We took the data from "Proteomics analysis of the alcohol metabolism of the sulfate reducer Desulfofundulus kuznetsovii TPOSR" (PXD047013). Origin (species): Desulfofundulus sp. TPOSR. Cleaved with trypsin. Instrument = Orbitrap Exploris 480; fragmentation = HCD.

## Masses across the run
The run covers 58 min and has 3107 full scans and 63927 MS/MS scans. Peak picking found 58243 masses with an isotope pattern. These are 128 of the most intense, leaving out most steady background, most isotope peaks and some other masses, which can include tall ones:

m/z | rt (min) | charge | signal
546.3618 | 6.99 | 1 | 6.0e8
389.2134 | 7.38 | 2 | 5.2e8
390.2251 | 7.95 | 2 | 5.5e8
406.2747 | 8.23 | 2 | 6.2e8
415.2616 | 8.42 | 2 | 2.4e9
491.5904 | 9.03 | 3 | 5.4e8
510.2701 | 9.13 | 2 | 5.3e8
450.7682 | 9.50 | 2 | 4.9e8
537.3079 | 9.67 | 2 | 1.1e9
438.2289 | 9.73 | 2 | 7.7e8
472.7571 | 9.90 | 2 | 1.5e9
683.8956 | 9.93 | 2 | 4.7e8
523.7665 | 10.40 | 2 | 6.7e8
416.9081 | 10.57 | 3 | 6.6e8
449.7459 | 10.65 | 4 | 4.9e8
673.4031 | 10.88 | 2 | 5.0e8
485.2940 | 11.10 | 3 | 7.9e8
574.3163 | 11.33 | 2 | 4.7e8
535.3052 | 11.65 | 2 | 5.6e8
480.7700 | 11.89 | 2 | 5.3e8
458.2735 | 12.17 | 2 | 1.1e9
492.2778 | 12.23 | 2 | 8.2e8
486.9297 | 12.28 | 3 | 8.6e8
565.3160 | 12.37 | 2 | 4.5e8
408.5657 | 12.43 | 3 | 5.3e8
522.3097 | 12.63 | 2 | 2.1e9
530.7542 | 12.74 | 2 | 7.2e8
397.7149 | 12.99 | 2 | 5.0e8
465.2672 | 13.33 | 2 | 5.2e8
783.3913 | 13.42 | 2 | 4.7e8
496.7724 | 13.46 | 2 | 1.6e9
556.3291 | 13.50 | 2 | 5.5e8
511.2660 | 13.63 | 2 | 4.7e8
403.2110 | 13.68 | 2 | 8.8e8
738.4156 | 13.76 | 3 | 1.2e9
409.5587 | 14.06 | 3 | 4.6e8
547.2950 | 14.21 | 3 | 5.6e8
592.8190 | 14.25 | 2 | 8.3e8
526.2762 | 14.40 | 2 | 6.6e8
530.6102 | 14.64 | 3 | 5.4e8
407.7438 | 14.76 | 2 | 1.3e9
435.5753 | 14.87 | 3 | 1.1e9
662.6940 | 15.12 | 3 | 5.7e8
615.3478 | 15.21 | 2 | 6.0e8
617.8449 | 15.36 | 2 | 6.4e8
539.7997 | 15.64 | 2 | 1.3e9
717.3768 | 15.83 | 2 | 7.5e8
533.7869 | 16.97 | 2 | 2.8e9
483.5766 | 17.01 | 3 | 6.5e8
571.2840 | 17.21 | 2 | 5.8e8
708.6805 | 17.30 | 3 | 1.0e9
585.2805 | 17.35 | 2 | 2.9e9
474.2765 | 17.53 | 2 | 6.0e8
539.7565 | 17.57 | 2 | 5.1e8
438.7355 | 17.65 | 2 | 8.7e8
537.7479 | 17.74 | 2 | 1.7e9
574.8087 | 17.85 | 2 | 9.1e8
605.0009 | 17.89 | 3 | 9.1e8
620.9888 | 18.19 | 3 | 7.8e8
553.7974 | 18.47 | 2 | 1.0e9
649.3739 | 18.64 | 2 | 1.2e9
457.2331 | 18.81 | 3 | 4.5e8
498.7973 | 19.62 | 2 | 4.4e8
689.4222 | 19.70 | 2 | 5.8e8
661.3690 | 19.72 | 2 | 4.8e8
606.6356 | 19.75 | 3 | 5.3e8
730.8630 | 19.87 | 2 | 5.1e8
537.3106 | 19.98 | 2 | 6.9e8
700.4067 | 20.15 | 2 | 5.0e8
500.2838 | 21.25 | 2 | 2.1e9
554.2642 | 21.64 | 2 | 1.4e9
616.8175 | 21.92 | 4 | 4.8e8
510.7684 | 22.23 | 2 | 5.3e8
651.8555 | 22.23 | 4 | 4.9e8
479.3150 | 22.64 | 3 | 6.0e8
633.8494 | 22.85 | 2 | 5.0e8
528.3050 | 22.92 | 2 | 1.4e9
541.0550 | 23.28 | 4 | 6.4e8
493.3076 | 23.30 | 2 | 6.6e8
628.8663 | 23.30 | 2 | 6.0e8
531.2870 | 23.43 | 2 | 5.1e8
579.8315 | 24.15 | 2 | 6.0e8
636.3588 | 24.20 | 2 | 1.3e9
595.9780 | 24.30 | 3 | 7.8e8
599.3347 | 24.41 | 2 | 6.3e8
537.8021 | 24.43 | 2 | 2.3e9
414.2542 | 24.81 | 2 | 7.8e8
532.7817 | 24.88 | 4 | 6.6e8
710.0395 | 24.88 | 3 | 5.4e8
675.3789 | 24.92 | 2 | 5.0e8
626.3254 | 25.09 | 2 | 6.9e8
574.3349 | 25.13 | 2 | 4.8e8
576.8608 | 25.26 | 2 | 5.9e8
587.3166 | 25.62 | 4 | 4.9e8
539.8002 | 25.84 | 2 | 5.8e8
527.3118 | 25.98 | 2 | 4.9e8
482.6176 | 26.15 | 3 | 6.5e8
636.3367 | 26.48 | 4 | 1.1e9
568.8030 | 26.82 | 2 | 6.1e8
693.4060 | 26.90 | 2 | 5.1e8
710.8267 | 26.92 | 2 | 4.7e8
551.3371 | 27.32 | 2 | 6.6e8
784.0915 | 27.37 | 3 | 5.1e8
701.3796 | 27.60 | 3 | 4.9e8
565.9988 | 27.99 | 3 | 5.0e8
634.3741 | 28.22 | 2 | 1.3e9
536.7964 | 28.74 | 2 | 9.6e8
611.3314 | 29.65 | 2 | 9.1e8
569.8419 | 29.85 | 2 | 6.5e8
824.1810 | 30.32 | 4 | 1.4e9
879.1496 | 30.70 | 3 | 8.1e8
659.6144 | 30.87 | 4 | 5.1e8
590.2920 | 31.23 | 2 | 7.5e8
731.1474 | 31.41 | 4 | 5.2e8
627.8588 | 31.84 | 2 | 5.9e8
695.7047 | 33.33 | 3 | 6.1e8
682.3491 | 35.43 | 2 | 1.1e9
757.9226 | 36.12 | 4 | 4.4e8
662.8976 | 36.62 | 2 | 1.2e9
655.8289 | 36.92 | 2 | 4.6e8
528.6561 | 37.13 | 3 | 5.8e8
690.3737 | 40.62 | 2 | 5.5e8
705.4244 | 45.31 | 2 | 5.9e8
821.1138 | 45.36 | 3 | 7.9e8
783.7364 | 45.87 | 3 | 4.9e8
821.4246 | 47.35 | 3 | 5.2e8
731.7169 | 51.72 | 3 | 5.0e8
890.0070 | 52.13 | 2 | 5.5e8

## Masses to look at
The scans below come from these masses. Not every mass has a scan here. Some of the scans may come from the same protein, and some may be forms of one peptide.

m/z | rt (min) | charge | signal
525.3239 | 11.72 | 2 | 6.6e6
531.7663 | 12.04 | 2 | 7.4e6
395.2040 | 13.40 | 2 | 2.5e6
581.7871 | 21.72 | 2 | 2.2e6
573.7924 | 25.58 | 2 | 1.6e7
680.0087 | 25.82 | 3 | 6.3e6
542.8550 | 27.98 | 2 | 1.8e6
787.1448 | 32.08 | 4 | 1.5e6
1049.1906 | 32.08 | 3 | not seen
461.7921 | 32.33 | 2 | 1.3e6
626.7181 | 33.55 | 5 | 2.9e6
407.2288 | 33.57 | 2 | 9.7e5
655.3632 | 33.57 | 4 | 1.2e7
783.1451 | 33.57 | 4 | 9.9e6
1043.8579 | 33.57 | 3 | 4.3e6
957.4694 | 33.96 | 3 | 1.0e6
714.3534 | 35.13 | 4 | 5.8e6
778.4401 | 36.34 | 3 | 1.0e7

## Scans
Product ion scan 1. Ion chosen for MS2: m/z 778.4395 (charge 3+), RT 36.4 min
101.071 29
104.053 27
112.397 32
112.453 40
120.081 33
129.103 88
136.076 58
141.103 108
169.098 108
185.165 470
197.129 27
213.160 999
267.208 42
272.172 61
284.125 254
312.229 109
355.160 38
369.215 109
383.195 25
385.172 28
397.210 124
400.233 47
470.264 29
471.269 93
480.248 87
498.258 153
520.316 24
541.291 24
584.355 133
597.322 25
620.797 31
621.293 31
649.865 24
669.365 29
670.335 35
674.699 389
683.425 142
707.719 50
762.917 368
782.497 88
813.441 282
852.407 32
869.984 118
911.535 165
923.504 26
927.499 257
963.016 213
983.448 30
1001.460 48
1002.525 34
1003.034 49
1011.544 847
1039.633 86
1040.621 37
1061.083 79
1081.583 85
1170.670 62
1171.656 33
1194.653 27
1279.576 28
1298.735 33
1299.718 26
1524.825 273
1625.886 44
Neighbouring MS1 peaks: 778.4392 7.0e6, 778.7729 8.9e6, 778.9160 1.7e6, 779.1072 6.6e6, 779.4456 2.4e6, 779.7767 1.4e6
Likeliest peptide: unknown

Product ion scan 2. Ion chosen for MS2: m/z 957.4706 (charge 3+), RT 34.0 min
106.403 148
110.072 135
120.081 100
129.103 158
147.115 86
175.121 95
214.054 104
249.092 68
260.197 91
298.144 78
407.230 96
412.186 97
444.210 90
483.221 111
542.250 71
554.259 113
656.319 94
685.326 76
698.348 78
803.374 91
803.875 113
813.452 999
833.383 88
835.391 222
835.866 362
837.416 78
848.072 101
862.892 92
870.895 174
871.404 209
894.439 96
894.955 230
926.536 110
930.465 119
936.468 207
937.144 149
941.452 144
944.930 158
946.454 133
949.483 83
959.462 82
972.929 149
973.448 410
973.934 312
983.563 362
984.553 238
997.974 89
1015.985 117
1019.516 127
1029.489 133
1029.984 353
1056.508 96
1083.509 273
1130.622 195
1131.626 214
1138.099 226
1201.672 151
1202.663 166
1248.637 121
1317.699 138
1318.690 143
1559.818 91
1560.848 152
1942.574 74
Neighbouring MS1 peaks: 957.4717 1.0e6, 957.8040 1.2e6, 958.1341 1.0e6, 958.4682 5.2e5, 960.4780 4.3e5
Likeliest peptide: TM[+15.9949]QGYHVLHPMGWDAFGLPAENAAIK [0.90]
Fragment annotation: imm. H 110.072 | imm. F 120.081 | y1-18 129.103 | y1 147.115 | b2 249.092 | y2 260.197 | int PAE 298.144 | y8^2 407.230 | int PAEN 412.186 | int PAENA 483.221 | b9^2 542.250 | int PAENAA 554.259 | b11^2 656.319 | y8 813.452 | b7 833.383 | y16-17^2 837.416 | b15^2 870.895 | b15^2+i 871.404 | y17^2 894.439 | y9 926.536 | b8 946.454 | b17^2 972.929 | y10 983.563 | y19^2 1019.516 | b18^2 1029.489 | b9 1083.509 | y11 1130.622 | y11+i 1131.626 | y12 1201.672 | y15 1559.818

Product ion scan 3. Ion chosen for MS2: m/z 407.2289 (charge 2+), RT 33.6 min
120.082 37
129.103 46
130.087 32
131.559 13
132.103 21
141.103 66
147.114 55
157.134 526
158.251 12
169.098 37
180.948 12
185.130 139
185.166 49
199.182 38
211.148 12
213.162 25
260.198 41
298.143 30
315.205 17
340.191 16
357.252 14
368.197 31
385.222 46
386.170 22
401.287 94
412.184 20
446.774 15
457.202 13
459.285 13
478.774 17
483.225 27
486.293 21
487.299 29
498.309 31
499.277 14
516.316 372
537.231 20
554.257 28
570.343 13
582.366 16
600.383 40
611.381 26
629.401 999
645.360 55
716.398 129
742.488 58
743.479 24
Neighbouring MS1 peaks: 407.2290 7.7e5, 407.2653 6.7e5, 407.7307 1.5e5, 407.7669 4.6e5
Likeliest peptide: PAENAAIK [0.99]
Fragment annotation: y1-18 129.103 | y1-17 130.087 | a2 141.103 | y1 147.114 | b2 169.098 | y2 260.198 | b3 298.143 | int AENA 386.170 | b4 412.184 | b5 483.225 | y5 516.316 | b6-17 537.231 | b6 554.257 | y6 645.360 | y7 716.398

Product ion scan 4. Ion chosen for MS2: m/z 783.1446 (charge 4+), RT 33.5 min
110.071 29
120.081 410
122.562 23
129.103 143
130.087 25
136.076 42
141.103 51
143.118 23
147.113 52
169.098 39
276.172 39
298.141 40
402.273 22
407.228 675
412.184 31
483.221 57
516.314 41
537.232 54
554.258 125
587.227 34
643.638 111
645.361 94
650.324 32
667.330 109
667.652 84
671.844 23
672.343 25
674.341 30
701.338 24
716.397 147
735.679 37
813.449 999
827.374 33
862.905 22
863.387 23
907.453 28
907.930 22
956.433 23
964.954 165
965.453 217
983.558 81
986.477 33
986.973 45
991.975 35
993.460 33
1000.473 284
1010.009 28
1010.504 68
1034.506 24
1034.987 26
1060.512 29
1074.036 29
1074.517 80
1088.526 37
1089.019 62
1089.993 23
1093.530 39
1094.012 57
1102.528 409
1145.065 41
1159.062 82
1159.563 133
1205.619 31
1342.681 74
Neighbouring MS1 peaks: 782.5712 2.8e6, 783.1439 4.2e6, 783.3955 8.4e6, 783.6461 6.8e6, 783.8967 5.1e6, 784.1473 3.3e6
Against scan 3, the neutral mass is about 2316.11 Da heavier. The two peak together, so the shorter may have broken off the longer in the ion source. Shared peaks include scan 3's y1, y5, y6 and y7.
Likeliest peptide: FKTMQGYHVLHPMGWDAFGLPAENAAIK [0.99]
Fragment annotation: imm. H 110.071 | imm. F 120.081 | y1-18 129.103 | y1-17 130.087 | imm. Y 136.076 | int PA-28 141.103 | y1 147.113 | int PA 169.098 | b2 276.172 | int PAE 298.141 | y4 402.273 | y8^2 407.228 | int PAEN 412.184 | int PAENA 483.221 | y5 516.314 | int PAENAA 554.258 | int PMGWD 587.227 | b16^3 643.638 | y6 645.361 | b11^2 671.844 | b11^2+i 672.343 | y7 716.397 | y8 813.449 | b16-17^2 956.433 | b16^2 964.954 | b16^2+i 965.453 | y10 983.558 | b8 993.460 | b17^2 1000.473 | b9-18 1074.517 | b19-17^2 1094.012 | b19^2 1102.528 | b20^2 1159.062 | b20^2+i 1159.563 | b10 1205.619 | b11 1342.681

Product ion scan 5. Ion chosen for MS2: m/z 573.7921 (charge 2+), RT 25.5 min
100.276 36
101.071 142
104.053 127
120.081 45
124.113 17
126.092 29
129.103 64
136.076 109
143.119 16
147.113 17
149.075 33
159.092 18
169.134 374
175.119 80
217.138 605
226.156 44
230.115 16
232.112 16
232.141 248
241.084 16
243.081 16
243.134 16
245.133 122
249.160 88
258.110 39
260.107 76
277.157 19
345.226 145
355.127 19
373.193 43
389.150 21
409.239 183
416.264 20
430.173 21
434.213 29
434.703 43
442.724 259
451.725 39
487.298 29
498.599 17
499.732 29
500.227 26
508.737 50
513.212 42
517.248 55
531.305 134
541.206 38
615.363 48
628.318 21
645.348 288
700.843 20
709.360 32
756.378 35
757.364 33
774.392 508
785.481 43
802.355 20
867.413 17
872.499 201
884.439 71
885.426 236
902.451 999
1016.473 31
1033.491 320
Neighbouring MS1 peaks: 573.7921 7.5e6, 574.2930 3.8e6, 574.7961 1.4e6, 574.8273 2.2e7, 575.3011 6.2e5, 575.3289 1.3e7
Likeliest peptide: IMQENWIGR [0.99]
Fragment annotation: imm. Q 101.071 | imm. M 104.053 | imm. W 159.092 | y1 175.119 | a2 217.138 | int QE-28 230.115 | int MQ-28 232.112 | y2 232.141 | b2 245.133 | int QE 258.110 | int MQ 260.107 | y3 345.226 | b3 373.193 | int MQE 389.150 | int ENW 430.173 | y7-18^2 442.724 | y7^2 451.725 | y8-17^2 508.737 | y8^2 517.248 | y4 531.305 | y5-17 628.318 | y5 645.348 | y6-18 756.378 | y6-17 757.364 | y6 774.392 | b6 802.355 | y7-18 884.439 | y7-17 885.426 | y7 902.451 | y8-17 1016.473 | y8 1033.491

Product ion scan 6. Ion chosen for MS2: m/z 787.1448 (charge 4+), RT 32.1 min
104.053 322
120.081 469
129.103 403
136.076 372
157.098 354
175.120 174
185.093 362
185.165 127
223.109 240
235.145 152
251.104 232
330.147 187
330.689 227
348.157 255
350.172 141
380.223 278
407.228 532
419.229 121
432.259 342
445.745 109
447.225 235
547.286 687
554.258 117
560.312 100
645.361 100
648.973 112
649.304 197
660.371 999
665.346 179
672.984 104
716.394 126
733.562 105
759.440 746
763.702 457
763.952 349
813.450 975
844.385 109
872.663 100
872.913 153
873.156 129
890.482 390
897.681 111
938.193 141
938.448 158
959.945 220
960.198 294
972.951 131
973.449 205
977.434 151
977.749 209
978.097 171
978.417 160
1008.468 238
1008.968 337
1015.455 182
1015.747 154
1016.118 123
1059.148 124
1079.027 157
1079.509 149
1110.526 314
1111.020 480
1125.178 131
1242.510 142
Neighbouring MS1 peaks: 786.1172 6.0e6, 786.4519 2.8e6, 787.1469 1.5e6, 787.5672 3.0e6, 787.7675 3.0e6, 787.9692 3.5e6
Likeliest peptide: FKTM[+15.9949]QGYHVLHPMGWDAFGLPAENAAIK [0.30]; else FKTMQGYHVLHPM[+15.9949]GWDAFGLPAENAAIK [0.30]
Fragment annotation, taking the likeliest candidate: imm. M 104.053 | imm. F 120.081 | y1-18 129.103 | imm. Y 136.076 | y8^2 407.228 | int PAENAA 554.258 | y6 645.361 | b16^3 648.973 | b16^3+i 649.304 | y7 716.394 | y8 813.450 | b16^2 972.951 | b16^2+i 973.449 | b17^2 1008.468 | b17^2+i 1008.968 | b19^2 1110.526 | b19^2+i 1111.020

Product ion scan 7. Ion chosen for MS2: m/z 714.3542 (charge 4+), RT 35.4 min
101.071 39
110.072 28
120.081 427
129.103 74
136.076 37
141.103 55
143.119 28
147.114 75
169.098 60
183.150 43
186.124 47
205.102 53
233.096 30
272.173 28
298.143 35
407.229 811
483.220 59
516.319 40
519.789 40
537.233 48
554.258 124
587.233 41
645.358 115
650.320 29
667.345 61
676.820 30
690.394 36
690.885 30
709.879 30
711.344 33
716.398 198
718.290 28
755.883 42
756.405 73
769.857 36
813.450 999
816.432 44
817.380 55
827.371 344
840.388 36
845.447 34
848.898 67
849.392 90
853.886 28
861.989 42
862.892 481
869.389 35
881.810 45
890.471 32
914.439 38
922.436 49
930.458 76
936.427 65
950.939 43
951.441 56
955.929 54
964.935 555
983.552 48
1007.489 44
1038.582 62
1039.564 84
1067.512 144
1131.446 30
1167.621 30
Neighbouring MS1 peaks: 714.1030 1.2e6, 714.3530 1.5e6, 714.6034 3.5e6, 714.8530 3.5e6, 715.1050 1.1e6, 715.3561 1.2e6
Relative to scan 2, the neutral mass is about 16.00 Da lighter. Shared peaks include scan 2's y1, y8, y8^2 and y10. Moved by the same mass, divided by the ion's charge: that scan's b2 to 233.096, b8 to 930.458, b9 to 1067.512, b15^2 to 862.892, b17^2 to 964.935.
Likeliest peptide: TMQGYHVLHPMGWDAFGLPAENAAIK [0.99]
Fragment annotation: imm. Q 101.071 | imm. H 110.072 | imm. F 120.081 | y1-18 129.103 | imm. Y 136.076 | int PA-28 141.103 | y1 147.114 | int PA 169.098 | a2 205.102 | b2 233.096 | int PAE 298.143 | y8^2 407.229 | int PAENA 483.220 | y5 516.319 | int PAENAA 554.258 | int PMGWD 587.233 | y6 645.358 | b12^2 676.820 | y7 716.398 | b13^2 769.857 | y8 813.450 | b14^2 827.371 | b15-18^2 853.886 | b15^2 862.892 | b8 930.458 | b16^2 936.427 | b17-18^2 955.929 | b17^2 964.935 | y10 983.552 | b9 1067.512

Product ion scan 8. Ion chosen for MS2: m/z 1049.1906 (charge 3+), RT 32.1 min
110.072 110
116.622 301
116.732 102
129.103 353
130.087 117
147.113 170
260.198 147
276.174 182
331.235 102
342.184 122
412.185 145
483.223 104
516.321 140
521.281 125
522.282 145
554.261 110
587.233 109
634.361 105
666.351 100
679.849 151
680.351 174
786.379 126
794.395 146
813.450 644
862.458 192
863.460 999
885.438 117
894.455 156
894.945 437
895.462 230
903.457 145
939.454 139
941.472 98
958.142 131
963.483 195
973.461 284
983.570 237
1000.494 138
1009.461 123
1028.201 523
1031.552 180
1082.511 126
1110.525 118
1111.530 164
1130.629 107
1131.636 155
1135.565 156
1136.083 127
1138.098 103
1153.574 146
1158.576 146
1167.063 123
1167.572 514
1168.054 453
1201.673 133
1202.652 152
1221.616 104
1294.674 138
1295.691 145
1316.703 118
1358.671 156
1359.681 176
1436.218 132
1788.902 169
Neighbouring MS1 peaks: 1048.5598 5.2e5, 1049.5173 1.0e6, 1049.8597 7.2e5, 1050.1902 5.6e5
Against scan 4, the neutral mass is about 16.00 Da heavier. Shared peaks include that scan's b2, y1, y5, y8 and y10. Shifted by that mass, divided by the ion's charge: that scan's b8 to 1009.461, b10 to 1221.616, b11 to 1358.671, b11^2 to 679.849, b19^2 to 1110.525.
Likeliest peptide: FKTM[+15.9949]QGYHVLHPMGWDAFGLPAENAAIK [0.99]
Fragment annotation: imm. H 110.072 | y1-18 129.103 | y1-17 130.087 | y1 147.113 | y2 260.198 | b2 276.174 | y3 331.235 | int PAEN 412.185 | int PAENA 483.223 | y5 516.321 | int PAENAA 554.261 | int PMGWD 587.233 | b11^2 679.849 | b11^2+i 680.351 | y8 813.450 | y17-18^2 885.438 | y17^2 894.455 | y10 983.570 | b8 1009.461 | b19^2 1110.525 | y11 1130.629 | b20^2 1167.063 | y12 1201.673 | b10 1221.616 | b11-64 1294.674 | y13 1316.703 | b11 1358.671 | b11+i 1359.681

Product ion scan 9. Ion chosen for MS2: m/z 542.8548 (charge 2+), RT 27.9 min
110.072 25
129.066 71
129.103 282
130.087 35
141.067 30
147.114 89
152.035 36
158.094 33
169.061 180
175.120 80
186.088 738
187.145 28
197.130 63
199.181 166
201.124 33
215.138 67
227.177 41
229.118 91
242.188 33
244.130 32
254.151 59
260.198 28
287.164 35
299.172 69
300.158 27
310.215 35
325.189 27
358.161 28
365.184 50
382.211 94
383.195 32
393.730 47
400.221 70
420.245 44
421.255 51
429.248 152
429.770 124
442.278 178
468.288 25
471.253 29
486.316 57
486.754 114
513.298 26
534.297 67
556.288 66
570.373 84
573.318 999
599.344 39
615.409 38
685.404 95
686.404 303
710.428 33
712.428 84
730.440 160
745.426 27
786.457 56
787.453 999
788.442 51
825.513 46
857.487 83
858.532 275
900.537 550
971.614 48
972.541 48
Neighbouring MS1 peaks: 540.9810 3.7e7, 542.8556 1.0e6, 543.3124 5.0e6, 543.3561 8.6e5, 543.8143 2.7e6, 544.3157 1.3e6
Likeliest peptide: LLKDLELLK [0.99]
Fragment annotation: y1-18 129.103 | y1-17 130.087 | y1 147.114 | a2 199.181 | b2 227.177 | y2-18 242.188 | y2 260.198 | y7-17^2 421.255 | y7^2 429.770 | y8^2 486.316 | y5 615.409 | b6 712.428 | y6 730.440 | b7 825.513 | y7 858.532 | y8 971.614

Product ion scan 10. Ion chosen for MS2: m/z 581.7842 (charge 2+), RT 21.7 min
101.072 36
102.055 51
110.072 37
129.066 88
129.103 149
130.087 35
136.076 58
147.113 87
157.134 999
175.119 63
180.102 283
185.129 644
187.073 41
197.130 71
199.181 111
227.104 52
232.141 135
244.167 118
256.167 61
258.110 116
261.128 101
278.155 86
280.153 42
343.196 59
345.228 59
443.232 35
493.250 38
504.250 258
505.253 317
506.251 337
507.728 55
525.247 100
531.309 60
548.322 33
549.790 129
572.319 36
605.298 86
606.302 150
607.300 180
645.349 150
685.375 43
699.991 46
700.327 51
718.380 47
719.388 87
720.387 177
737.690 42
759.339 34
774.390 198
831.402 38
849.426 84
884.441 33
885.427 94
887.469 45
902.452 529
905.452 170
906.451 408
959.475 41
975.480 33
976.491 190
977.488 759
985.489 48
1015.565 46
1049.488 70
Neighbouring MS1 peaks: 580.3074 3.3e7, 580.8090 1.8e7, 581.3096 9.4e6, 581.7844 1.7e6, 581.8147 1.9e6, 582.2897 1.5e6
Against scan 5, the neutral mass is about 15.98 Da heavier. The peaks in common include scan 5's y1, y2, y3, y4, y5, y6 and y7. Moved by the same mass, divided by the ion's charge: that scan's y8 to 1049.488, y8^2 to 525.247.
Likeliest peptide: IM[+15.9949]QENWIGR [0.90]
Fragment annotation: imm. Q 101.072 | imm. E 102.055 | y1 175.119 | b2-64 197.130 | y2 232.141 | b2 261.128 | y3 345.228 | y8-64^2 493.250 | y8^2 525.247 | y4 531.309 | parent-64^2 549.790 | y5 645.349 | y6 774.390 | y7-18 884.441 | y7-17 885.427 | y7 902.452 | y8-64 985.489 | y8 1049.488
Probable second peptide in the scan: ALAGEITPEMK, 2+, precursor 580.31. Ions: y1 147.113 | b2 185.129 | b3 256.167 | y2 278.155 | y4 504.250 | y5 605.298 | y6 718.380 | y9 975.480

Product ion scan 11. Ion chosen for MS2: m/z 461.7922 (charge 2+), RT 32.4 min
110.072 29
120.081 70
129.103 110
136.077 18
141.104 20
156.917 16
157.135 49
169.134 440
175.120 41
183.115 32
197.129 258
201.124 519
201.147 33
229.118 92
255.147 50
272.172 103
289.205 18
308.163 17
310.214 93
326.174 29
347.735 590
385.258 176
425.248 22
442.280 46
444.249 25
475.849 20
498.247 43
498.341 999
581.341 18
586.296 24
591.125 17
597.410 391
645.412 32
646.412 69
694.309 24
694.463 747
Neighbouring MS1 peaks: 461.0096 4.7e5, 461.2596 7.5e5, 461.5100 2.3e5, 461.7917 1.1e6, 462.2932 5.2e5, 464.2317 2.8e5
Likeliest peptide: DLPVLLPR [0.99]
Fragment annotation: int PV-28 169.134 | y1 175.120 | int PV 197.129 | a2 201.124 | b2 229.118 | y2-17 255.147 | y2 272.172 | b3-18 308.163 | int LPV 310.214 | b3 326.174 | y6^2 347.735 | y3 385.258 | y4 498.341 | y5 597.410 | y6 694.463

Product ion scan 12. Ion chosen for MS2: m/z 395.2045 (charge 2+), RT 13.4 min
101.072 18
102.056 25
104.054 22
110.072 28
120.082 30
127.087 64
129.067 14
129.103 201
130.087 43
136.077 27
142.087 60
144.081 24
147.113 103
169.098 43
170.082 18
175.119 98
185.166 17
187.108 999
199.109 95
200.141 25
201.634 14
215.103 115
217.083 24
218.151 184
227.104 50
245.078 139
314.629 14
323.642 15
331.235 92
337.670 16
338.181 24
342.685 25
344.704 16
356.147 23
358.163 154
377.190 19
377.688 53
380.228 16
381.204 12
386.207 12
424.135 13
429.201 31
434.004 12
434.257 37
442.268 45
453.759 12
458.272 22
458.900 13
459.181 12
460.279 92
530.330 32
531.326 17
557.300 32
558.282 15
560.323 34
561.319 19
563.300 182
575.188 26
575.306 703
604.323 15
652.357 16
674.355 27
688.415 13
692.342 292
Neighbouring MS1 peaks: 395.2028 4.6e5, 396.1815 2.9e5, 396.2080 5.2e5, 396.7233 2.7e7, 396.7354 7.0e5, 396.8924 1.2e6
Likeliest peptide: DVDELAK [0.99]
Fragment annotation: imm. E 102.056 | y1-18 129.103 | y1-17 130.087 | y1 147.113 | a2 187.108 | y2-18 200.141 | b2 215.103 | int DE-28 217.083 | y2 218.151 | int DE 245.078 | y3 331.235 | int DEL 358.163 | int DELA 429.201 | y4-18 442.268 | y4 460.279 | y5-18 557.300 | y5-17 558.282 | y5 575.306

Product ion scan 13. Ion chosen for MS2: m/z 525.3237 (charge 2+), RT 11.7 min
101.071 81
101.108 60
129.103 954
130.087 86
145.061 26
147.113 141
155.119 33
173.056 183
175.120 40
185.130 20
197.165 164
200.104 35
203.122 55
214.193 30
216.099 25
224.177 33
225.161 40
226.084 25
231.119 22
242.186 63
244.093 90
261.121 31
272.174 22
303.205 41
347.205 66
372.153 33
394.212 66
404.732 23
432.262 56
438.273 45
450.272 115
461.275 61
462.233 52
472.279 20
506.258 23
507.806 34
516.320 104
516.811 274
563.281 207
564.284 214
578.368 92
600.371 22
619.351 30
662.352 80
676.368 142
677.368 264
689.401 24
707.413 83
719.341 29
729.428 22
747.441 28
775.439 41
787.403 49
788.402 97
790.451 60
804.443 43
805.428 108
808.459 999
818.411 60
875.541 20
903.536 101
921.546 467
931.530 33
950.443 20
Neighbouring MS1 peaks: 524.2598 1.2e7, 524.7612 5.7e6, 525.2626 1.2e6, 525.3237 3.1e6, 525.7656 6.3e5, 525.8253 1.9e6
Likeliest peptide: KITEKFGVK [0.99]
Fragment annotation: a1 101.108 | y1-18 129.103 | y1-17 130.087 | y1 147.113 | a2 214.193 | b2-18 224.177 | b2-17 225.161 | b2 242.186 | y3 303.205 | y7^2 404.732 | y4-18 432.262 | y4 450.272 | y8^2 461.275 | int EKFG 462.233 | b4 472.279 | parent-18^2 516.320 | parent-17^2 516.811 | y5 578.368 | b5 600.371 | y6-18 689.401 | y6 707.413 | b6-18 729.428 | b6 747.441 | y7-18 790.451 | y7 808.459 | a8 875.541 | b8 903.536 | y8 921.546

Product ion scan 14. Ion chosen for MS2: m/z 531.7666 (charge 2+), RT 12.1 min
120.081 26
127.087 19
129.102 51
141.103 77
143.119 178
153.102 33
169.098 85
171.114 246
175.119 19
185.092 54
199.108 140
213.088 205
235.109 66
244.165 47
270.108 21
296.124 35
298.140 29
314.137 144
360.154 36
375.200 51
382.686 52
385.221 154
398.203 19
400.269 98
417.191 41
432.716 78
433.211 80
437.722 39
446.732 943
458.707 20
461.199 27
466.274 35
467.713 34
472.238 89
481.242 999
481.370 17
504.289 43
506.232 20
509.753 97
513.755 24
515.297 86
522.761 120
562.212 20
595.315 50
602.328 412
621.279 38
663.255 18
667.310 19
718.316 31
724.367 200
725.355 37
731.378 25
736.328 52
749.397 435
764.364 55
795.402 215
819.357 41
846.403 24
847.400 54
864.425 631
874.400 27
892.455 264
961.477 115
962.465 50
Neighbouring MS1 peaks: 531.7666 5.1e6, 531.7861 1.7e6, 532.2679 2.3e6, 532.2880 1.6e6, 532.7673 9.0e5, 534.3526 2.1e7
Likeliest peptide: TPDFSDRPK [0.99]
Fragment annotation: imm. F 120.081 | y1-18 129.102 | a2 171.114 | int PD-28 185.092 | b2 199.108 | int PD 213.088 | int FS 235.109 | y2 244.165 | b3-18 296.124 | b3 314.137 | int PDF 360.154 | y6^2 375.200 | y3 400.269 | y7^2 432.716 | a4 433.211 | b8^2 458.707 | b4 461.199 | y8-18^2 472.238 | y8^2 481.242 | y4 515.297 | parent-18^2 522.761 | int PDFSD 562.212 | y5 602.328 | b6 663.255 | int PDFSDR 718.316 | y6-18 731.378 | y6 749.397 | b7 819.357 | y7-18 846.403 | y7-17 847.400 | y7 864.425 | y8 961.477

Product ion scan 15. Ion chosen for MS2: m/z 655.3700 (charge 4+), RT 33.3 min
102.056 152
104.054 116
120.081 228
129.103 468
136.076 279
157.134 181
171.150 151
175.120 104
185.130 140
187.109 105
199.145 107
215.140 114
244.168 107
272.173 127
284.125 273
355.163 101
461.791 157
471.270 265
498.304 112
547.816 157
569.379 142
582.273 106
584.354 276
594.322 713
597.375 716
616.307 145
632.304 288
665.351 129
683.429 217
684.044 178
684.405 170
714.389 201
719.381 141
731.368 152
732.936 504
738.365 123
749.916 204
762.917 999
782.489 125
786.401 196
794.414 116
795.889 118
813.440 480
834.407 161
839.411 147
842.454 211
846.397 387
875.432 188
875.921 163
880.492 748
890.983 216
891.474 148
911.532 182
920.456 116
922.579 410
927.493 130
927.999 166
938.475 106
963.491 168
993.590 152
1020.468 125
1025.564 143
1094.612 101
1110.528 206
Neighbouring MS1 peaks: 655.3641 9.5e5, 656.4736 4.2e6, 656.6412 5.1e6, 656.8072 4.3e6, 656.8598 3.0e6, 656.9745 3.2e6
Likeliest peptide: E[+14.0157]RVVVPADITPAR[+14.0157]M[+15.9949]QEVVLAQPR [0.40]; else ER[+14.0157]VVVPADITPAR[+14.0157]M[+15.9949]QEVVLAQPR [0.30]; else E[+14.0157]RVVVPADITPARM[+15.9949]QE[+14.0157]VVLAQPR [0.05]; else ER[+14.0157]VVVPADITPARM[+15.9949]QE[+14.0157]VVLAQPR [0.05]
Fragment annotation, taking the likeliest candidate: imm. E 102.056 | imm. M 104.054 | y1 175.120 | y2 272.173 | int PAD 284.125 | y4 471.270 | b4 498.304 | b10^2 547.816 | a5 569.379 | y5 584.354 | b5 597.375 | y6 683.429 | y12^2 714.389 | y13^2 762.917 | y7 782.489 | y14^2 813.440 | b8 880.492 | y8 911.532 | y16^2 927.493 | y16^2+i 927.999 | b9 993.590 | b10 1094.612

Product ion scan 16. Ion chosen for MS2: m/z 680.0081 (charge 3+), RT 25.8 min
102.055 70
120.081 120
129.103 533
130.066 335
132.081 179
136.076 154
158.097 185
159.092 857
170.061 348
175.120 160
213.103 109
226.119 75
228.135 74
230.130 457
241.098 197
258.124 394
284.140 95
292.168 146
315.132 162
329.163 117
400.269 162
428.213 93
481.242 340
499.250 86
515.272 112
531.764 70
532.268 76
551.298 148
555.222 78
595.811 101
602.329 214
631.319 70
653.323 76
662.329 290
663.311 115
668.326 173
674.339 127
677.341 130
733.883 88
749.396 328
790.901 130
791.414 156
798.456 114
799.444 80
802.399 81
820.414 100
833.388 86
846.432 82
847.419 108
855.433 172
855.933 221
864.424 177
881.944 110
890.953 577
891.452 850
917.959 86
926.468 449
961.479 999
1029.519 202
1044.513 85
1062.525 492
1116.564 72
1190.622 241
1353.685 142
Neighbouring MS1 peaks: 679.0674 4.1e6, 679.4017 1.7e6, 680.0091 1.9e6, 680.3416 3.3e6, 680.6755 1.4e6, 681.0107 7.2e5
Relative to scan 14, the neutral mass is about 975.48 Da heavier. Recurring here: scan 14's y3, y5, y6, y7, y8 and y8^2.
Likeliest peptide: WAAENLYKTPDFSDRPK [0.99]
Fragment annotation: imm. E 102.055 | imm. F 120.081 | y1-18 129.103 | imm. Y 136.076 | imm. W 159.092 | int NL 228.135 | a2 230.130 | b2 258.124 | int YK 292.168 | int AEN 315.132 | b3 329.163 | y3 400.269 | int AENL 428.213 | y8^2 481.242 | y9^2 531.764 | y9^2+i 532.268 | b5-17 555.222 | y10^2 595.811 | y5 602.329 | parent-17^3 674.339 | y11^2 677.341 | y12^2 733.883 | y6 749.396 | y14-18^2 846.432 | y14^2 855.433 | y14^2+i 855.933 | y7 864.424 | y15-18^2 881.944 | y15^2 890.953 | y15^2+i 891.452 | y16-17^2 917.959 | y16^2 926.468 | y8 961.479 | y9-18 1044.513 | y9 1062.525 | y10 1190.622 | y11 1353.685

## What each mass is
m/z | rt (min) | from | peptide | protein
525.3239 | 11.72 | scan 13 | KITEKFGVK | CGGC domain-containing protein (A0A6N7IQV6)
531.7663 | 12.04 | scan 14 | TPDFSDRPK | leuS
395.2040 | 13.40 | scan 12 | DVDELAK | CGGC domain-containing protein (A0A6N7IQV6)
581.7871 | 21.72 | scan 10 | IM[+15.9949]QENWIGR | leuS
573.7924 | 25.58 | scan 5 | IMQENWIGR | leuS
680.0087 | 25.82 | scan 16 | WAAENLYKTPDFSDRPK | leuS
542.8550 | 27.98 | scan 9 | LLKDLELLK | leuS
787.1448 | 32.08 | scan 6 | FKTM[+15.9949]QGYHVLHPMGWDAFGLPAENAAIK (only a guess) | leuS, if the peptide is right
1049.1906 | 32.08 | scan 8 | FKTM[+15.9949]QGYHVLHPMGWDAFGLPAENAAIK | leuS
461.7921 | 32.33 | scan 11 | DLPVLLPR | leuS
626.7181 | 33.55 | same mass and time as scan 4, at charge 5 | FKTMQGYHVLHPMGWDAFGLPAENAAIK | leuS
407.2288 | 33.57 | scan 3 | PAENAAIK | leuS
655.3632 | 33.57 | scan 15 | E[+14.0157]RVVVPADITPAR[+14.0157]M[+15.9949]QEVVLAQPR (site uncertain) | a variant or close relative of leuS
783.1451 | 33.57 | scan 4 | FKTMQGYHVLHPMGWDAFGLPAENAAIK | leuS
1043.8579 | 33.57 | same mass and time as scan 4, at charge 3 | FKTMQGYHVLHPMGWDAFGLPAENAAIK | leuS
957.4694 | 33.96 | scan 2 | TM[+15.9949]QGYHVLHPMGWDAFGLPAENAAIK | leuS
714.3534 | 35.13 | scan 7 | TMQGYHVLHPMGWDAFGLPAENAAIK | leuS
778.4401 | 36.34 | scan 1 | unknown | -

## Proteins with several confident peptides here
- Scans 2, 3, 4, 5, 7, 8, 9, 10, 11, 14, 15 and 16: 9 peptides of Leucine--tRNA ligase (leuS, A0A1M6FH36, Desulfofundulus thermosubterraneus) or of its close relatives. Scan 6 may belong here too.
- Scans 12 and 13: 2 peptides of CGGC domain-containing protein (GFC01_06435, A0A6N7IQV6, Desulfofundulus thermobenzoicus). These scans cover residues 89-104 of its 113 residues.